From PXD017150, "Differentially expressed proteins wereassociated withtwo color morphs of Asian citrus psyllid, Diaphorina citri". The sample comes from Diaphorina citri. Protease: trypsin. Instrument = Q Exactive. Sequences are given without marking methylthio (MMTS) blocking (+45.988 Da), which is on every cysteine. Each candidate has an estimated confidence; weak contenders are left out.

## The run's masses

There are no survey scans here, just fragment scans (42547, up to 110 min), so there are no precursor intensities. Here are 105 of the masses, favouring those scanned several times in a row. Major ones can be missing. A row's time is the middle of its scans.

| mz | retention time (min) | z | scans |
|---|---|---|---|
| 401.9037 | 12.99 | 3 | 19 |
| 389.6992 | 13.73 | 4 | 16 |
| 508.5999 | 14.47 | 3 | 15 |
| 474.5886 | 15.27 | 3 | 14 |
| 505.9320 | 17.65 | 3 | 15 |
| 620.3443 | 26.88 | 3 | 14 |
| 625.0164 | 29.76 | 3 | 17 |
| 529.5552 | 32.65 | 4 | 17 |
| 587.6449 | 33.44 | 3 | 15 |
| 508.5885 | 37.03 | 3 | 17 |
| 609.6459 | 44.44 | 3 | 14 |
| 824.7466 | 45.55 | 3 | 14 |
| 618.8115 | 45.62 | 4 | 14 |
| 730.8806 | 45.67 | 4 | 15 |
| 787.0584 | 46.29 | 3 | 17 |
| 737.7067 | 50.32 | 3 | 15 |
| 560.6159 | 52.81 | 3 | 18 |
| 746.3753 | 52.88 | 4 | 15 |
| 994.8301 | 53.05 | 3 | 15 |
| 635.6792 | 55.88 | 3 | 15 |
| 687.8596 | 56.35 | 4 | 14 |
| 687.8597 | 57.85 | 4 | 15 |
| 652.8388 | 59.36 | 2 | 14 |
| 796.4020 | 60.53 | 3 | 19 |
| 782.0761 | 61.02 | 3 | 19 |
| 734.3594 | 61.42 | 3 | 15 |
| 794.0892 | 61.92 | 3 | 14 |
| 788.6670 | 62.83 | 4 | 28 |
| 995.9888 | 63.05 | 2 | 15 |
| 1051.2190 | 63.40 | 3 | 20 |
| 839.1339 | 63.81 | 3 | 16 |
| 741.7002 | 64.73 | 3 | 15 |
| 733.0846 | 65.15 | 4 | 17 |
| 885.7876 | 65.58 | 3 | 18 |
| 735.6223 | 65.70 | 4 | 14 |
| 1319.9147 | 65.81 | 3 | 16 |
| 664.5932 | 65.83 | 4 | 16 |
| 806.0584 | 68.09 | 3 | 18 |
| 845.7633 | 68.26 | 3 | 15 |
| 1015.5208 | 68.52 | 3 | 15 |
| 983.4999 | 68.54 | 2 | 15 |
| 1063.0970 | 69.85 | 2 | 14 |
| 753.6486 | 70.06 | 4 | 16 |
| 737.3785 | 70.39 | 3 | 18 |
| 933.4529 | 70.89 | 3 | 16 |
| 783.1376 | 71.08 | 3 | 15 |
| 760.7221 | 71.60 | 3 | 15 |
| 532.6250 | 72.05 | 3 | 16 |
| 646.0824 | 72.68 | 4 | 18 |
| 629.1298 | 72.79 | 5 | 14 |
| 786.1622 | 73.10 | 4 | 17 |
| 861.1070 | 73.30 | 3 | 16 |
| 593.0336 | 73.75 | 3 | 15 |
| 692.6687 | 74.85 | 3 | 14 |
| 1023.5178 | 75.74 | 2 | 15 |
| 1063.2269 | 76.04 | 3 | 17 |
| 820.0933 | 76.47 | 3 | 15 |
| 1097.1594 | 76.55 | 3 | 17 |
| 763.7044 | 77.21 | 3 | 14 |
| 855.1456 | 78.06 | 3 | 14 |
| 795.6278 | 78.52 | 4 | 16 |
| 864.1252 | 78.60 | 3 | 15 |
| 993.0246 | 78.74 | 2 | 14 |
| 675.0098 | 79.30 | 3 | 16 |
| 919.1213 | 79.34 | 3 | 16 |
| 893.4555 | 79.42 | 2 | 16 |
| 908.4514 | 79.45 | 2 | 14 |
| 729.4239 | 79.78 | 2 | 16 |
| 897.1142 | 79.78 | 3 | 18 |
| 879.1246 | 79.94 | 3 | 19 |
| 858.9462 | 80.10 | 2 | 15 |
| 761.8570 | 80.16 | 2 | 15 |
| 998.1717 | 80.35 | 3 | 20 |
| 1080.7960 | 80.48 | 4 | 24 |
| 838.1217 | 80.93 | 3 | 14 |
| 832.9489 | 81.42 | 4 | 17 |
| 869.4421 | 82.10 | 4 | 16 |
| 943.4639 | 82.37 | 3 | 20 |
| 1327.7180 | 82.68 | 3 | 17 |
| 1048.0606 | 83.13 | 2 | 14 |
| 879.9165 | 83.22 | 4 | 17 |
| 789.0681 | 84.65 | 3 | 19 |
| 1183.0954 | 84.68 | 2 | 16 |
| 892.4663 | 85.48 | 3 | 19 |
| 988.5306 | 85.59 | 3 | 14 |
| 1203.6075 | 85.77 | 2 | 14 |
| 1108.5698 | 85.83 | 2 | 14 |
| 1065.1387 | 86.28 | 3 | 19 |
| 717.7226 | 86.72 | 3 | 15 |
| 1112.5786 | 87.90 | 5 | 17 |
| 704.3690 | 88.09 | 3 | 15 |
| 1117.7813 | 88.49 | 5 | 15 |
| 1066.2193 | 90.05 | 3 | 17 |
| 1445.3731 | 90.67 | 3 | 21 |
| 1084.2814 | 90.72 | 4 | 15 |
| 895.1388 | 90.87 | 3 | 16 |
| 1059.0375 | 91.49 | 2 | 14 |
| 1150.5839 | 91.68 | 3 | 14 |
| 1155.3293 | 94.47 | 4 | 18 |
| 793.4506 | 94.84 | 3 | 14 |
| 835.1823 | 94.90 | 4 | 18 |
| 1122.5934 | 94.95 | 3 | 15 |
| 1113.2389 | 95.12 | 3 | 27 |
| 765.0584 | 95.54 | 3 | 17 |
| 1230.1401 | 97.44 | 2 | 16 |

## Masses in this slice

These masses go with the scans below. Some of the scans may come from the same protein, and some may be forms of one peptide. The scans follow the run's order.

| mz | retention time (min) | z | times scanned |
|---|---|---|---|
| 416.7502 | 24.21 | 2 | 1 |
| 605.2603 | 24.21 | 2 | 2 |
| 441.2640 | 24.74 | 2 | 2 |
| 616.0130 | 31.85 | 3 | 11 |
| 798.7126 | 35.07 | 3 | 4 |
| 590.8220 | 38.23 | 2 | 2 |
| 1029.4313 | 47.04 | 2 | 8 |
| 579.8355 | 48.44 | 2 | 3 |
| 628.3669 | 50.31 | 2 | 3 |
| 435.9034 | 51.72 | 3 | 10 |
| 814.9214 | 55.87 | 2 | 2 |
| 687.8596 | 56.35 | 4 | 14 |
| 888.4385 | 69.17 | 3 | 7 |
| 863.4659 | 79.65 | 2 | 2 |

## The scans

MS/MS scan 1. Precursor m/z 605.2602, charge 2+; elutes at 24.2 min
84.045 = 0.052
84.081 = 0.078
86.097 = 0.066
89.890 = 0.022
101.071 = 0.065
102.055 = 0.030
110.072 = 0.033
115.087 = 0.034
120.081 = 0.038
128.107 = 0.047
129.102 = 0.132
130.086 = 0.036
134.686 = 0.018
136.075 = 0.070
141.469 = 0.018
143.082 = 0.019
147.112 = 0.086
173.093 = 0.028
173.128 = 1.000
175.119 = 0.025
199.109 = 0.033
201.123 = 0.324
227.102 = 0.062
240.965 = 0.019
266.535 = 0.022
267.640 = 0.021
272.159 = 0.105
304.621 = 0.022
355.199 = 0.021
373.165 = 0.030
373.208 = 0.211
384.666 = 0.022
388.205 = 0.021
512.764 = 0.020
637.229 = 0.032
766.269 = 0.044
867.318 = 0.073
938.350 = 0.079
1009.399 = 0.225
Marked peaks:
147.112 y1 +K
373.208 y3 +PE
637.229 y5 +CD
766.269 y6 +E
867.318 y7 +T
938.350 y8 +A
1009.399 y9 +A
201.123 b2 +TV
272.159 b3 +A
129.102 y1-H2O
130.086 y1-NH3
355.199 y3-H2O
173.128 a2
115.087 internal AA-CO
143.082 internal AA
173.093 internal AT
227.102 internal PE
84.045 immonium E-H2O
84.081 immonium K-NH3
102.055 immonium E
Peptide: TVAATECDPEK
Confidence: 99%
Other contenders: none found
From: Papilin-like (LOC103521028, A0A1S3DLL9)

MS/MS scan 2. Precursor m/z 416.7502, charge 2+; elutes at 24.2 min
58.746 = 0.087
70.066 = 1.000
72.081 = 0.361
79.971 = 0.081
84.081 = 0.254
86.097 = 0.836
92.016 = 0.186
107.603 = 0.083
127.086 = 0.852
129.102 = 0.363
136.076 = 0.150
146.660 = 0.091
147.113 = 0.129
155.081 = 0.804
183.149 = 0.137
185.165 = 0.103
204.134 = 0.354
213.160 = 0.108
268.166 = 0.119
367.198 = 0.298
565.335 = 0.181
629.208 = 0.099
Marked peaks:
147.113 y1 +K
204.134 y2 +G
367.198 y3 +Y
565.335 y5 +VV
155.081 b2 +GP
268.166 b3 +L
129.102 y1-H2O
127.086 a2
185.165 internal LV-CO
213.160 internal LV
70.066 immonium P
72.081 immonium V
84.081 immonium K-NH3
86.097 immonium L/I
136.076 immonium Y
Peptide: GPLVVYGK
Confidence: 99%
Other contenders: none found
From: 60S ribosomal protein L4-like (LOC103507347, A0A3Q0IP06)

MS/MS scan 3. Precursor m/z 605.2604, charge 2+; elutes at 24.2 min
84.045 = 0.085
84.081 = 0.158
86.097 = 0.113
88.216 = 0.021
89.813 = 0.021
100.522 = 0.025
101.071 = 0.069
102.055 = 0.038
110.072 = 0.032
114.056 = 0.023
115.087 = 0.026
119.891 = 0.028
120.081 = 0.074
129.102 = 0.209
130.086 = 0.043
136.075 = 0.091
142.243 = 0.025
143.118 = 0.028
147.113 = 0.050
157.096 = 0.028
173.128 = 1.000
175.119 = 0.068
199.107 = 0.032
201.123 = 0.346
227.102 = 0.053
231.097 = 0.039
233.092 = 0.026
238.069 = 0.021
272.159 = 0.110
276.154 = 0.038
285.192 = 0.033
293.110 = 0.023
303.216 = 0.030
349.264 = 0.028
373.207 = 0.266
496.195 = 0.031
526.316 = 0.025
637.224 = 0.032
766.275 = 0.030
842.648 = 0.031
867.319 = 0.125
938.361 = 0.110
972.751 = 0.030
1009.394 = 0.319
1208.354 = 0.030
Same precursor as scan 1 and at about the same time. Recurring here: that scan's b3, y1, y3, y5, y6, y7, y8 and y9.
Marked peaks:
147.113 y1 +K
276.154 y2 +E
373.207 y3 +P
637.224 y5 +CD
766.275 y6 +E
867.319 y7 +T
938.361 y8 +A
1009.394 y9 +A
201.123 b2 +TV
272.159 b3 +A
129.102 y1-H2O
130.086 y1-NH3
496.195 y9-H2O++
173.128 a2
199.107 internal PE-CO
227.102 internal PE
231.097 internal TE
84.045 immonium E-H2O
84.081 immonium K-NH3
102.055 immonium E
Peptide: TVAATECDPEK
Confidence: 99%
Other contenders: none found
From: Papilin-like (LOC103521028, A0A1S3DLL9)

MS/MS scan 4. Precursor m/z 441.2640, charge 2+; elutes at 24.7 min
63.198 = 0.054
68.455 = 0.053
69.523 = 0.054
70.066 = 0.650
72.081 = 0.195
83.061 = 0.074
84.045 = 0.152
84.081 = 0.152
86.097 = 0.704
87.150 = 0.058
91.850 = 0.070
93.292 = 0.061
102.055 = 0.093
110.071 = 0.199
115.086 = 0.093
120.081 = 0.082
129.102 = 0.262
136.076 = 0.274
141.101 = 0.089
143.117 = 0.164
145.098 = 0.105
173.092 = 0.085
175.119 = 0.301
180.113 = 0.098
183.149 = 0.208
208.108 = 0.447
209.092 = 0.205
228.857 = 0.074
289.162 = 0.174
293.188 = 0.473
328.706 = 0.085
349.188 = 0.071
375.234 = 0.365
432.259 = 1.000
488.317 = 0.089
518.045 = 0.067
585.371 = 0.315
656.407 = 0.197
Marked peaks:
175.119 y1 +R
375.234 y3 +SL
488.317 y4 +L
585.371 y5 +P
293.188 y5++
656.407 y6 +A
328.706 y6++
208.108 b2-H2O
209.092 b2-NH3
432.259 precursor-H2O++
70.066 immonium P
84.045 immonium Q-NH3
86.097 immonium L/I
Peptide: QPAPLSLR
Confidence: 99%
Other contenders: none found
From: 60S ribosomal protein L4-like (LOC103507347, A0A3Q0IP06)

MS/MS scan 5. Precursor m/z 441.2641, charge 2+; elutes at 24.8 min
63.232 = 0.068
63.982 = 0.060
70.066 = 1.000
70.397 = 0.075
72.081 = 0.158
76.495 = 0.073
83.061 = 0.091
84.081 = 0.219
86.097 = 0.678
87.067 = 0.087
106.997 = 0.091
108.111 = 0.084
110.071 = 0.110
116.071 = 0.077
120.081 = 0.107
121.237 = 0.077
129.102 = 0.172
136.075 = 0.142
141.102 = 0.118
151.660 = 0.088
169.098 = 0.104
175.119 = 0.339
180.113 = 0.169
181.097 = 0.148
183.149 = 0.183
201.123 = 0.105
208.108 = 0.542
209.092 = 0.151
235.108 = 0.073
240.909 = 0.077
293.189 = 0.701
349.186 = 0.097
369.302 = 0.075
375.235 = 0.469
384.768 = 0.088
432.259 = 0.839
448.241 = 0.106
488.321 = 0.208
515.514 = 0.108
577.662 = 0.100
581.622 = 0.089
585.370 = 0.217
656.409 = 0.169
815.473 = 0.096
Same precursor as scan 4 and at about the same time. Shared peaks include that scan's y1, y3, y4, y5, y5++ and y6.
Marked peaks:
175.119 y1 +R
375.235 y3 +SL
488.321 y4 +L
585.370 y5 +P
293.189 y5++
656.409 y6 +A
208.108 b2-H2O
209.092 b2-NH3
432.259 precursor-H2O++
141.102 internal PA-CO
169.098 internal PA
201.123 internal LS
70.066 immonium P
86.097 immonium L/I
Peptide: QPAPLSLR
Confidence: 99%
Other contenders: none found
From: 60S ribosomal protein L4-like (LOC103507347, A0A3Q0IP06)

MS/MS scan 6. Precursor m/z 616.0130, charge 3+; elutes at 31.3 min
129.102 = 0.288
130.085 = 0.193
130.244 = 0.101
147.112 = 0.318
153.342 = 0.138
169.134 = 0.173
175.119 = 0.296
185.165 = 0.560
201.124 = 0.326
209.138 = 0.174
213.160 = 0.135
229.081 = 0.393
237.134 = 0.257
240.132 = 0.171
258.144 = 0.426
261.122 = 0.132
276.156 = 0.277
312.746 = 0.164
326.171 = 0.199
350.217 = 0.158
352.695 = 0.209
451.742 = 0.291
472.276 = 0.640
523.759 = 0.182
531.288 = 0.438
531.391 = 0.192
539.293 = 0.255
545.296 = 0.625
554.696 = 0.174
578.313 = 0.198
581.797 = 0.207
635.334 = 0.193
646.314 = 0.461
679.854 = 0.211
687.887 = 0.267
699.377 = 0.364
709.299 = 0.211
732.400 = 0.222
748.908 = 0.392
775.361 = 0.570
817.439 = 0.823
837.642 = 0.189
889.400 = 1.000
Marked peaks: no ion series assigned
Peptide: unidentified

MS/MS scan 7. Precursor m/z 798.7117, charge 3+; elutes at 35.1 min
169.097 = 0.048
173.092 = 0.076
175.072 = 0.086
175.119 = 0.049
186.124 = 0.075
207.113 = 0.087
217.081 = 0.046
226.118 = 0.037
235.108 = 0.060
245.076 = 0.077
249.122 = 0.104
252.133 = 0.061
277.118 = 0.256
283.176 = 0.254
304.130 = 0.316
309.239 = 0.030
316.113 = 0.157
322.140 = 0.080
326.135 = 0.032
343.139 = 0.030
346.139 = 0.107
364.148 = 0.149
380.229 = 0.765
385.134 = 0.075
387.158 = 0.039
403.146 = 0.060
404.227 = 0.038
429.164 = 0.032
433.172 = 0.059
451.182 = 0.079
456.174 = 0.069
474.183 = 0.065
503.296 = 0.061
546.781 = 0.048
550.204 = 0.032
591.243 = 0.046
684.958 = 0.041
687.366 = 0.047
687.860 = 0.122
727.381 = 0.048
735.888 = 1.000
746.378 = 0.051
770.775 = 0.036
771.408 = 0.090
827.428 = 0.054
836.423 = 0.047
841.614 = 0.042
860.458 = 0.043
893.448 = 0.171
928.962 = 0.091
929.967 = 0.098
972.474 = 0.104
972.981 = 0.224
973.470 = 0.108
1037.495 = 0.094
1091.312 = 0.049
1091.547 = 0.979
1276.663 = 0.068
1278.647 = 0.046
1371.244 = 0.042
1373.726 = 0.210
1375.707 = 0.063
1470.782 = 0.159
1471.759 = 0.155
Marked peaks:
175.119 y1 +R
404.227 y3 +TQ
503.296 y4 +V
746.378 y6 +NE
893.448 y7 +F
1091.547 y9 +PT
1276.663 y11 +GK
1373.726 y12 +P
687.366 y12++
1470.782 y13 +P
735.888 y13++
771.408 y14++ +A
928.962 y17++ +ADE
972.474 y18++ +S
175.072 b2 +SS
322.140 b3 +F
451.182 b4 +E
727.381 y13-NH3++
304.130 b3-H2O
433.172 b4-H2O
591.243 b6-H2O
169.097 internal AP
186.124 internal GK
207.113 internal SF-CO
217.081 internal ES
235.108 internal SF
245.076 internal DE
249.122 internal TF
252.133 internal PPG
277.118 internal FE
283.176 internal PGK
316.113 internal ADE
346.139 internal SFE-H2O
364.148 internal SFE
380.229 internal PPGK
403.146 internal ESAD
972.981 y18++ 13C
Peptide: SSFESADEAPPGKPTFNEVTQR
Confidence: 99%
Other contenders: none found
From: Acyl carrier protein (LOC103507147, A0A3Q0INS1)

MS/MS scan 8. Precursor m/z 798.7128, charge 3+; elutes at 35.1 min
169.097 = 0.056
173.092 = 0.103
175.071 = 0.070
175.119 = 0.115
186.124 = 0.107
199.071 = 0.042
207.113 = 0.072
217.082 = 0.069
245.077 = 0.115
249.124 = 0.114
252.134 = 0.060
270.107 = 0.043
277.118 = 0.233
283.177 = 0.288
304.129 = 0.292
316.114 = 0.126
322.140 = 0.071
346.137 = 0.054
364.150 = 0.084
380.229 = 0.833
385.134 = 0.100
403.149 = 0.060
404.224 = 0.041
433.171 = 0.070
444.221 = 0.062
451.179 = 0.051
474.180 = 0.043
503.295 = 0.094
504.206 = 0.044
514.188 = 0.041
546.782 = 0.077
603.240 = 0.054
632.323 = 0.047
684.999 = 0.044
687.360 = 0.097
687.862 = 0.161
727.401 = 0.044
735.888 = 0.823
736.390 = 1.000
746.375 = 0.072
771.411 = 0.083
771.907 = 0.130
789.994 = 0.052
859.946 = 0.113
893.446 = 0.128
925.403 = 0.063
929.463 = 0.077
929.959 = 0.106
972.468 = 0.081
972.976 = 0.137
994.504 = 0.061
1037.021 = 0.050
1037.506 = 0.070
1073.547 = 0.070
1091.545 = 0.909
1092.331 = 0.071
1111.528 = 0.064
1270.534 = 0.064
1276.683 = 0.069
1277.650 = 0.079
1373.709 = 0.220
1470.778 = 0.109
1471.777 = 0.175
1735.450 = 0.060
Same precursor as scan 7 and at about the same time. Shared peaks include scan 7's y9, y11, y12, y12++, y13, y13++, y14++ and y18++.
Marked peaks:
175.119 y1 +R
404.224 y3 +TQ
503.295 y4 +V
746.375 y6 +NE
893.446 y7 +F
994.504 y8 +T
1091.545 y9 +P
1276.683 y11 +GK
1373.709 y12 +P
687.360 y12++
1470.778 y13 +P
735.888 y13++
771.411 y14++ +A
972.468 y18++
175.071 b2 +SS
322.140 b3 +F
451.179 b4 +E
1073.547 y9-H2O
304.129 b3-H2O
433.171 b4-H2O
252.134 internal PPG
283.177 internal PGK
316.114 internal ADE
346.137 internal SFE-H2O
364.150 internal SFE
380.229 internal PPGK
687.862 y12++ 13C
736.390 y13++ 13C
771.907 y14++ 13C
972.976 y18++ 13C
1471.777 y13 13C
Peptide: SSFESADEAPPGKPTFNEVTQR
Confidence: 99%
Other contenders: none found
From: Acyl carrier protein (LOC103507147, A0A3Q0INS1)

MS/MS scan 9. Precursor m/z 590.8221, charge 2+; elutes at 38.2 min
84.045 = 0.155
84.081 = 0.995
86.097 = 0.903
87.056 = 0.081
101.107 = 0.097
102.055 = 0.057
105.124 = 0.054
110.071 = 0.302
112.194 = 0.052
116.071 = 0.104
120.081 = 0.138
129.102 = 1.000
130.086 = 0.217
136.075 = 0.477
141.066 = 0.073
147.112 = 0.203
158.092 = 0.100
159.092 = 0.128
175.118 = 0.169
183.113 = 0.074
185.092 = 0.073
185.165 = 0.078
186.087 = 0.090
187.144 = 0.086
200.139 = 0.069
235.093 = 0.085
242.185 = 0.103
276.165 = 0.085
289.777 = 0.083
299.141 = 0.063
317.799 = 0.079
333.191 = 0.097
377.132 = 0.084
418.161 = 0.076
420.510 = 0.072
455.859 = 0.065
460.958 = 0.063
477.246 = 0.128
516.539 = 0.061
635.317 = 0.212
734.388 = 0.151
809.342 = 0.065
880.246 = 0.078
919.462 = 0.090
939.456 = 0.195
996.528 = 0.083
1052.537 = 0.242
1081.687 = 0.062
Marked peaks:
147.112 y1 +K
333.191 y2 +W
477.246 y4 +GS
939.456 y8
1052.537 y9 +L
242.185 b2 +KL
129.102 y1-H2O
130.086 y1-NH3
101.107 a1
84.081 immonium K-NH3
86.097 immonium L/I
136.075 immonium Y
159.092 immonium W
Peptide: KLDALYGSWK
Confidence: 99%
Other contenders: none found
From: 60S ribosomal protein L4-like (LOC103507347, A0A3Q0IP06)
Apparently also in the isolation window: ICNAVMVTER, charge 2, m/z 591.28; its peaks: y1 175.118, b3 377.132, y5 635.317, y6 734.388, y8 919.462

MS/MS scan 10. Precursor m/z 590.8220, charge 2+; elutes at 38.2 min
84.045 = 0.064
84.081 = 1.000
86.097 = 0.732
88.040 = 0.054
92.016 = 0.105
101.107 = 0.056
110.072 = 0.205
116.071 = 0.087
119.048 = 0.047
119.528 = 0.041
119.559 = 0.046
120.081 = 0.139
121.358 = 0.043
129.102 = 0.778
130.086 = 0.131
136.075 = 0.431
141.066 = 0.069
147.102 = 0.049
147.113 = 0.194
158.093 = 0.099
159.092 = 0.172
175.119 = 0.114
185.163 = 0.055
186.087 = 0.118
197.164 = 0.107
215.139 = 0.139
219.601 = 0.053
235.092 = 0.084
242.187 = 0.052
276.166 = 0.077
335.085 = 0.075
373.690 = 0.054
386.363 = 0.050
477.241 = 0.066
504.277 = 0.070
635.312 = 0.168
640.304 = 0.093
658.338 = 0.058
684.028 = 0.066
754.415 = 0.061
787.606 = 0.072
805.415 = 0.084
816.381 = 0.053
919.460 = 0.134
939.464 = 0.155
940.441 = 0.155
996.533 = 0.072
Same precursor as scan 9 and at about the same time. The peaks in common include scan 9's b2, y1, y4 and y8.
Marked peaks:
147.113 y1 +K
477.241 y4 +GSW
640.304 y5 +Y
939.464 y8 +DAL
242.187 b2 +KL
129.102 y1-H2O
130.086 y1-NH3
101.107 a1
84.081 immonium K-NH3
86.097 immonium L/I
88.040 immonium D
136.075 immonium Y
159.092 immonium W
Peptide: KLDALYGSWK
Confidence: 90%
Other contenders: none found
From: 60S ribosomal protein L4-like (LOC103507347, A0A3Q0IP06)

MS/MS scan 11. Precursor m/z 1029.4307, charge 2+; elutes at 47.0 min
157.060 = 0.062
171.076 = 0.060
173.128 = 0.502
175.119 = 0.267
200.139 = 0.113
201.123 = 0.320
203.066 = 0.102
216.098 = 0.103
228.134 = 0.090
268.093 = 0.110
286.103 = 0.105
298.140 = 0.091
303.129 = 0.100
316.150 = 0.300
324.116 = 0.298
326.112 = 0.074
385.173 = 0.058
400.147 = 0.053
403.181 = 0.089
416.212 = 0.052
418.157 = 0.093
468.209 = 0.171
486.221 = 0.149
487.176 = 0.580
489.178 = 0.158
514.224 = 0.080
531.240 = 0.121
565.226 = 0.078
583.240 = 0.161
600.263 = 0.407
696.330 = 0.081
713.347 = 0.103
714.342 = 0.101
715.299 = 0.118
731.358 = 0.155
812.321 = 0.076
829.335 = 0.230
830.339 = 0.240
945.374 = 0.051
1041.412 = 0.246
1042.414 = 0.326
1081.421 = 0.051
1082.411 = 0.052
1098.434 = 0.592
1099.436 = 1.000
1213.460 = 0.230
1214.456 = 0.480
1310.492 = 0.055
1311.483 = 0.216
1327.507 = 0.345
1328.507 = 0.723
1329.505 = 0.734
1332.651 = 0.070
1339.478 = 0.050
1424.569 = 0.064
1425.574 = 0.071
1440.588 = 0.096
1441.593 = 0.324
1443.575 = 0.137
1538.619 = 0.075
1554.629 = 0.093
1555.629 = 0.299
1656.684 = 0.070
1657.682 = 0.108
Marked peaks: no ion series assigned
Peptide: not identified

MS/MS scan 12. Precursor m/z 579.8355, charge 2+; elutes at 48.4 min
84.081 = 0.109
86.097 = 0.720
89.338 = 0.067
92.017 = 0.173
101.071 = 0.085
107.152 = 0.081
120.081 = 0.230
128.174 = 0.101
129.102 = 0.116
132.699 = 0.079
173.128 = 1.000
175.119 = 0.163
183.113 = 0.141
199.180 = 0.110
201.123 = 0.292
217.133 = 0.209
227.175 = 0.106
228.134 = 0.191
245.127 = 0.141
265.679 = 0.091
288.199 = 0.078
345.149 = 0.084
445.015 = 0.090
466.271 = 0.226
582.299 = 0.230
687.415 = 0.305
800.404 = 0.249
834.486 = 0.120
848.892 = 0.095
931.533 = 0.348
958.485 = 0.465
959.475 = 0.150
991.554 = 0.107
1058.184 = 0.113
Marked peaks:
175.119 y1 +R
288.199 y2 +I
687.415 y6
834.486 y7 +F
931.533 y8 +P
466.271 y8++
228.134 b2 +LN
86.097 immonium L/I
101.071 immonium Q
120.081 immonium F
Peptide: LNPFAQVTIR
Confidence: 99%
Other contenders: none found
From: 60S ribosomal protein L4-like (LOC103507347, A0A3Q0IP06)

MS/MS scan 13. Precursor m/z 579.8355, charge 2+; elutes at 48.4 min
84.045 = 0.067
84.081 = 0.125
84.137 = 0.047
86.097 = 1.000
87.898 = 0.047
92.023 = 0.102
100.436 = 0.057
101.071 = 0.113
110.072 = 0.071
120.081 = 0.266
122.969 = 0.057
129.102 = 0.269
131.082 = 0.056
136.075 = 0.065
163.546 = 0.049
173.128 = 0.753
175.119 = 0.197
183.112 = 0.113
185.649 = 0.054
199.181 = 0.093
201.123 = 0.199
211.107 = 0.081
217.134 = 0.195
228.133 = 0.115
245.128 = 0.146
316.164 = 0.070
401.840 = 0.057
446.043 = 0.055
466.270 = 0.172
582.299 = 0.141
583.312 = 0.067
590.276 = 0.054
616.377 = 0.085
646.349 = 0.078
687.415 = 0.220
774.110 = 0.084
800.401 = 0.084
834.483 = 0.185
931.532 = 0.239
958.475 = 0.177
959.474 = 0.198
Same precursor as scan 12 and at about the same time. Recurring here: scan 12's b2, y1, y6, y7, y8 and y8++.
Marked peaks:
175.119 y1 +R
616.377 y5
687.415 y6 +A
834.483 y7 +F
931.532 y8 +P
466.270 y8++
228.133 b2 +LN
211.107 b2-NH3
173.128 internal VT-CO
183.112 internal VT-H2O
201.123 internal VT
217.134 internal PF-CO
245.128 internal PF
316.164 internal PFA
84.045 immonium Q-NH3
86.097 immonium L/I
101.071 immonium Q
120.081 immonium F
Peptide: LNPFAQVTIR
Confidence: 99%
Other contenders: none found
From: 60S ribosomal protein L4-like (LOC103507347, A0A3Q0IP06)

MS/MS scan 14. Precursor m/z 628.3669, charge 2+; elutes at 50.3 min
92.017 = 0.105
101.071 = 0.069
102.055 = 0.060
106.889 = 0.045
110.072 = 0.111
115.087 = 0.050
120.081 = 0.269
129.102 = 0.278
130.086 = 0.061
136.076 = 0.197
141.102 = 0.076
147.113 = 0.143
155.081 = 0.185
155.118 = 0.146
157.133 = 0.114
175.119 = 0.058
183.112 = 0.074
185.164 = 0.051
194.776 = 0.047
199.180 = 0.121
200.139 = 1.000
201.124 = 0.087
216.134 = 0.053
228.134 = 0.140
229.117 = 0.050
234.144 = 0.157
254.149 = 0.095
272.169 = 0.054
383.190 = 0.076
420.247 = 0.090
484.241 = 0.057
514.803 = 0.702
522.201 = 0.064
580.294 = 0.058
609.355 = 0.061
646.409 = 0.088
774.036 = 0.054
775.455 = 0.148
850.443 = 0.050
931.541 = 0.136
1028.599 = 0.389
Marked peaks:
147.113 y1 +K
234.144 y2 +S
420.247 y4 +SV
646.409 y6 +LI
775.455 y7 +E
931.541 y9 +GV
1028.599 y10 +P
514.803 y10++
228.134 b2 +NI
129.102 y1-H2O
130.086 y1-NH3
216.134 y2-H2O
200.139 a2
155.081 internal PG
183.112 internal IS-H2O
201.124 internal IS
229.117 internal VE
254.149 internal PGV
383.190 internal PGVE
102.055 immonium E
Peptide: NIPGVELISVSK
Confidence: 99%
Other contenders: none found
From: 60S ribosomal protein L4-like (LOC103507347, A0A3Q0IP06)

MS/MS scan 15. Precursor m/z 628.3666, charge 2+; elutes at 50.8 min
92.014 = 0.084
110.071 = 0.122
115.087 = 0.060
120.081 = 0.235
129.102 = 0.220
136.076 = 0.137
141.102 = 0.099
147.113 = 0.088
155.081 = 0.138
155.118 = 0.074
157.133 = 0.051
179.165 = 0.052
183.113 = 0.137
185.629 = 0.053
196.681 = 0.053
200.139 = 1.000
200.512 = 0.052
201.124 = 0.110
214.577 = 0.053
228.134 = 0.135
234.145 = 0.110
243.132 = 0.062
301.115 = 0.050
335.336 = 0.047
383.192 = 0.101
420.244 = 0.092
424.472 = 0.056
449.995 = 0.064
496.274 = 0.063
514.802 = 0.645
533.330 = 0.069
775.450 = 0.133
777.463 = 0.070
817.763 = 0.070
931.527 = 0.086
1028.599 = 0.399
Same precursor as scan 14. Shared peaks include that scan's b2, y1, y2, y4, y7, y10 and y10++.
Marked peaks:
147.113 y1 +K
234.145 y2 +S
420.244 y4 +SV
533.330 y5 +I
775.450 y7 +EL
1028.599 y10 +PGV
514.802 y10++
228.134 b2 +NI
129.102 y1-H2O
200.139 a2
155.081 internal PG
183.113 internal IS-H2O
201.124 internal IS
243.132 internal EL
383.192 internal PGVE
496.274 internal PGVEL
Peptide: NIPGVELISVSK
Confidence: 99%
Other contenders: none found
From: 60S ribosomal protein L4-like (LOC103507347, A0A3Q0IP06)

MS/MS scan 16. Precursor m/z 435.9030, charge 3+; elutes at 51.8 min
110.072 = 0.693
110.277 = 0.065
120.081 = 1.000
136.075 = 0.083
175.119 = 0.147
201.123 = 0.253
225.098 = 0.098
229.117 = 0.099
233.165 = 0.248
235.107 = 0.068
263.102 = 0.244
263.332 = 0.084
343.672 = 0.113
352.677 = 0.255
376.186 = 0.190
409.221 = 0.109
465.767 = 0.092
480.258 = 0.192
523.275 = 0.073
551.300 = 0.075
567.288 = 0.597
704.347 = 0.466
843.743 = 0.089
Marked peaks: no ion series assigned
Peptide: unidentified

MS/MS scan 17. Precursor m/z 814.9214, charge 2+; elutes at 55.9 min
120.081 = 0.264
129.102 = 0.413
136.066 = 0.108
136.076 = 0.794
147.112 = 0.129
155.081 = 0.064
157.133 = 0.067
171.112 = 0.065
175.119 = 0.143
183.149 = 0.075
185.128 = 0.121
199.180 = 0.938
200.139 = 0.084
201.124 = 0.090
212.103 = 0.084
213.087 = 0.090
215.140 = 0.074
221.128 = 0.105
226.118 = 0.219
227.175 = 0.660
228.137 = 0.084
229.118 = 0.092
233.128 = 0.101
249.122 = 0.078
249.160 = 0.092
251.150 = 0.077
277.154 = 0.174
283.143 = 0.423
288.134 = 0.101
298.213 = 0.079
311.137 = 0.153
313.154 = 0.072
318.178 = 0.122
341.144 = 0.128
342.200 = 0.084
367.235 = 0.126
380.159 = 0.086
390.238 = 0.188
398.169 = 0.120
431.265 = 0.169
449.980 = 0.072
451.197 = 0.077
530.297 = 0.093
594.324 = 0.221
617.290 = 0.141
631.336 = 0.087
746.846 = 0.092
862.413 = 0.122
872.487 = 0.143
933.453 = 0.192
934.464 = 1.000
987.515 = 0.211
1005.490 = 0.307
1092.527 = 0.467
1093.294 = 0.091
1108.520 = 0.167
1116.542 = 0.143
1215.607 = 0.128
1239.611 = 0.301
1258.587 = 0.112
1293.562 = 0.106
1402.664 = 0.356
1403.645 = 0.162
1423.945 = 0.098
Marked peaks: no ion series assigned
Peptide: no peptide assigned

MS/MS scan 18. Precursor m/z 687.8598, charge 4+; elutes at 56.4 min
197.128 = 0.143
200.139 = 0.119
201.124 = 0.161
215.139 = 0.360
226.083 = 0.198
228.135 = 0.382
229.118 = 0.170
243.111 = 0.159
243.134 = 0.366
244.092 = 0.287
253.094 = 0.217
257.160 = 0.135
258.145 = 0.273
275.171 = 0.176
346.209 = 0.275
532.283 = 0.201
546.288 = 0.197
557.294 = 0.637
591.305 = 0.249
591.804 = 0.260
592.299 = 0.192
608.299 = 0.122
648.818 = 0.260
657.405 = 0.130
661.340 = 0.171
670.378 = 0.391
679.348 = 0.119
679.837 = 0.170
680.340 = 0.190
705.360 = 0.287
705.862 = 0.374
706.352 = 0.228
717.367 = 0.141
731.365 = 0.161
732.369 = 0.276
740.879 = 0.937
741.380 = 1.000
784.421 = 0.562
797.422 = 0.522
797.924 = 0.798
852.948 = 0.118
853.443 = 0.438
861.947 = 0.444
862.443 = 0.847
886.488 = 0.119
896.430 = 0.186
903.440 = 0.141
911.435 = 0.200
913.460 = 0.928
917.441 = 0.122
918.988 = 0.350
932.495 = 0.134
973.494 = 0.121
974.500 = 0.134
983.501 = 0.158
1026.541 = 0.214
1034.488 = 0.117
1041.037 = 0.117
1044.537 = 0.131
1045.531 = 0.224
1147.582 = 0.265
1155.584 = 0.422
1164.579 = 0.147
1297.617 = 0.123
Marked peaks: no ion series assigned
Peptide: unknown

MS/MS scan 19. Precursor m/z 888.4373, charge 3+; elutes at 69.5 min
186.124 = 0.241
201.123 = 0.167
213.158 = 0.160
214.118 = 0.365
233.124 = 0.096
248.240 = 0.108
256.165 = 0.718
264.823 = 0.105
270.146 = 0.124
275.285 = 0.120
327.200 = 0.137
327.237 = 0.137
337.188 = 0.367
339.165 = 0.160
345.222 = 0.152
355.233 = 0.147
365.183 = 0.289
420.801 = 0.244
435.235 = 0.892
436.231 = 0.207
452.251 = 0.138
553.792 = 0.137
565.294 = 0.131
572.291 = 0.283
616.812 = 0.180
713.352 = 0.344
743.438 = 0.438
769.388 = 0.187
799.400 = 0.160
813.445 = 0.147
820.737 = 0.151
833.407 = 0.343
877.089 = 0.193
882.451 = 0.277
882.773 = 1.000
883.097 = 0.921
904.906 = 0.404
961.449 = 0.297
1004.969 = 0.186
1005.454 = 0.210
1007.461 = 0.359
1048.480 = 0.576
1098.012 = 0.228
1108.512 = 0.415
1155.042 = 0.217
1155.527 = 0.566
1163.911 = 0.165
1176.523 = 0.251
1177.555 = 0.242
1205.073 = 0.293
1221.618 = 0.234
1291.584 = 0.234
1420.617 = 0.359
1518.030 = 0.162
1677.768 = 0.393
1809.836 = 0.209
Marked peaks:
435.235 y3 +PYR
572.291 y4 +H
833.407 y7 +GGF
1291.584 y11
1420.617 y12 +E
1677.768 y15 +GSI
904.906 y16++ +M
1004.969 y18++ +SI
1048.480 y19++ +S
1098.012 y20++ +V
1155.042 y21++ +N
256.165 b3 +AAI
355.233 b4 +V
452.251 b5-NH3
327.237 a4
186.124 internal VN-CO
201.123 internal SI
213.158 internal IV
214.118 internal VN
327.200 internal IVN
Peptide: AAIVNVSSIMGSIEDNTQGGFHPYR
Confidence: 99%
Other contenders: none found
From: Uncharacterized protein LOC103513868 (LOC103513868, A0A3Q0J2R3)

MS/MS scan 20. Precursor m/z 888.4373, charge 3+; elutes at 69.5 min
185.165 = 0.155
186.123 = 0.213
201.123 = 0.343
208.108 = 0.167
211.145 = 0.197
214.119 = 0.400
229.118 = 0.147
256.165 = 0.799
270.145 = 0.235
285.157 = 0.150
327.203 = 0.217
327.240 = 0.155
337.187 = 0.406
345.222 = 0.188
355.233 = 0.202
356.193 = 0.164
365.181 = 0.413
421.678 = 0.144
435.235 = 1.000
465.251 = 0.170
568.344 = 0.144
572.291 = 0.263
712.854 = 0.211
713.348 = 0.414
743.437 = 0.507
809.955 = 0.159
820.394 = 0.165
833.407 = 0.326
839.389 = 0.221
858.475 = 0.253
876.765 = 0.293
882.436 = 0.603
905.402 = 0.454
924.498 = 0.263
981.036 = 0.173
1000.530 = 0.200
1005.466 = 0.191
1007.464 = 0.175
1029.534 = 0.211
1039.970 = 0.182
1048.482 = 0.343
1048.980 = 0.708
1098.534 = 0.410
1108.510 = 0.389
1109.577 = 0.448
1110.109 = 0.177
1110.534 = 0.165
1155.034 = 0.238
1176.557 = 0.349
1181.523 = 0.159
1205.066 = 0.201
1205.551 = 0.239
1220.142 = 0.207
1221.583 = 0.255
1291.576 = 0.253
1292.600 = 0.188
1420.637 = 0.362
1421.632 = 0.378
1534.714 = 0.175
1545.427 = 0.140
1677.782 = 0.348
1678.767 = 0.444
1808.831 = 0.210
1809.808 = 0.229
The same precursor as scan 19 and at about the same time. Recurring here: that scan's y3, y4, y7, y11, y12, y15, y19++ and y21++.
Marked peaks:
435.235 y3 +PYR
572.291 y4 +H
833.407 y7 +GGF
1176.557 y10 +NTQ
1291.576 y11 +D
1420.637 y12 +E
1677.782 y15 +GSI
839.389 y15++
1808.831 y16 +M
1048.482 y19++ +SSI
1155.034 y21++ +NV
256.165 b3 +AAI
355.233 b4 +V
568.344 b6 +NV
1039.970 y19-NH3++
327.240 a4
882.436 precursor-H2O+++
327.203 internal IVN
1048.980 y19++ 13C
1421.632 y12 13C
Peptide: AAIVNVSSIMGSIEDNTQGGFHPYR
Confidence: 90%
Other contenders: none found
From: Uncharacterized protein LOC103513868 (LOC103513868, A0A3Q0J2R3)

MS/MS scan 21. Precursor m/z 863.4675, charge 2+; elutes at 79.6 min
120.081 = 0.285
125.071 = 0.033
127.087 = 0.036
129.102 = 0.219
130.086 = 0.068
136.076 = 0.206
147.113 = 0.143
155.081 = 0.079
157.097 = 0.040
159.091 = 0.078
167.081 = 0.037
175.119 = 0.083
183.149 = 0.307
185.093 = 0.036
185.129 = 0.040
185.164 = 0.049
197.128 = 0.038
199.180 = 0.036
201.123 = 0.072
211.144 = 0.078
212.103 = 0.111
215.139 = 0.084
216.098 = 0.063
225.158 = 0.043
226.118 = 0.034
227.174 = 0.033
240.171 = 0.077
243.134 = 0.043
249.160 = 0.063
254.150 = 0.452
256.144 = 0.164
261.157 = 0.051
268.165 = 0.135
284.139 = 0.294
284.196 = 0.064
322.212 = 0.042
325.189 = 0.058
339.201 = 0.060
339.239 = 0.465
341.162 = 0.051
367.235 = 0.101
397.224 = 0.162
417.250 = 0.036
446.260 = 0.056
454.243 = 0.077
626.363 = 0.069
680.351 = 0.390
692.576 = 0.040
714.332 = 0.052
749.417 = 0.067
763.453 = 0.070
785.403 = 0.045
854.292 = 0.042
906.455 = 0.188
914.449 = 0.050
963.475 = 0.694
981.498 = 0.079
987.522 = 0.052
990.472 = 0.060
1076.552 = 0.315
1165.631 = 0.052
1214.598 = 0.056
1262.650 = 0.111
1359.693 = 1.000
Marked peaks:
147.113 y1 +K
446.260 y4 +DAL
906.455 y8
963.475 y9 +G
1076.552 y10 +L
1262.650 y11 +W
1359.693 y12 +P
680.351 y12++
157.097 b2 +VG
254.150 b3 +P
367.235 b4 +L
763.453 b7 +PWL
1165.631 b11
130.086 y1-NH3
129.102 a2
339.239 a4
127.087 internal GP-CO
155.081 internal GP
183.149 internal PL-CO
185.129 internal AL
211.144 internal PL
256.144 internal PW-CO
268.165 internal GPL
284.139 internal PW
397.224 internal LPW
454.243 internal PWLG
120.081 immonium F
159.091 immonium W
Peptide: VGPLPWLGPFTDDALK
Confidence: 99%
Other contenders: none found
From: Ferrochelatase (LOC103520960, A0A3Q0JLD9)

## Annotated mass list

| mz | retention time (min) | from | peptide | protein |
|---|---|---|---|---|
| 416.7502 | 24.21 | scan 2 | GPLVVYGK | 60S ribosomal protein L4-like (A0A3Q0IP06) |
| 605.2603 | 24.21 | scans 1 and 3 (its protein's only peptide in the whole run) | TVAATECDPEK | Papilin-like (A0A1S3DLL9) (rests on one peptide) |
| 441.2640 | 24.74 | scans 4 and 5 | QPAPLSLR | 60S ribosomal protein L4-like (A0A3Q0IP06) |
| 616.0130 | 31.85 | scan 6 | unknown | - |
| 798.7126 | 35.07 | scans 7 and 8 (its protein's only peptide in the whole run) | SSFESADEAPPGKPTFNEVTQR | Acyl carrier protein (A0A3Q0INS1) (rests on one peptide) |
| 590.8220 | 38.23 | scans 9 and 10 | KLDALYGSWK | 60S ribosomal protein L4-like (A0A3Q0IP06) |
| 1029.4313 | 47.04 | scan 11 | unknown | - |
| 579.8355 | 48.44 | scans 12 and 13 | LNPFAQVTIR | 60S ribosomal protein L4-like (A0A3Q0IP06) |
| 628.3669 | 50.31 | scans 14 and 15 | NIPGVELISVSK | 60S ribosomal protein L4-like (A0A3Q0IP06) |
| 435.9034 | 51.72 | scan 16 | unknown | - |
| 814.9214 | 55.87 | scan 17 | unknown | - |
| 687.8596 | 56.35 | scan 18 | unknown | - |
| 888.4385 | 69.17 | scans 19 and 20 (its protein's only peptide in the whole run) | AAIVNVSSIMGSIEDNTQGGFHPYR | Uncharacterized protein LOC103513868 (A0A3Q0J2R3) (rests on one peptide) |
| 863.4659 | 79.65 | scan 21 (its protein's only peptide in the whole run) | VGPLPWLGPFTDDALK | Ferrochelatase (A0A3Q0JLD9) (rests on one peptide) |

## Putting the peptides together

- Scans 2, 4, 5, 9, 10, 12, 13, 14 and 15: 5 peptides of 60S ribosomal protein L4-like (LOC103507347, A0A3Q0IP06). These scans cover residues 11-18, 28-39, 64-73, 133-142 and 203-210 of its 232 residues.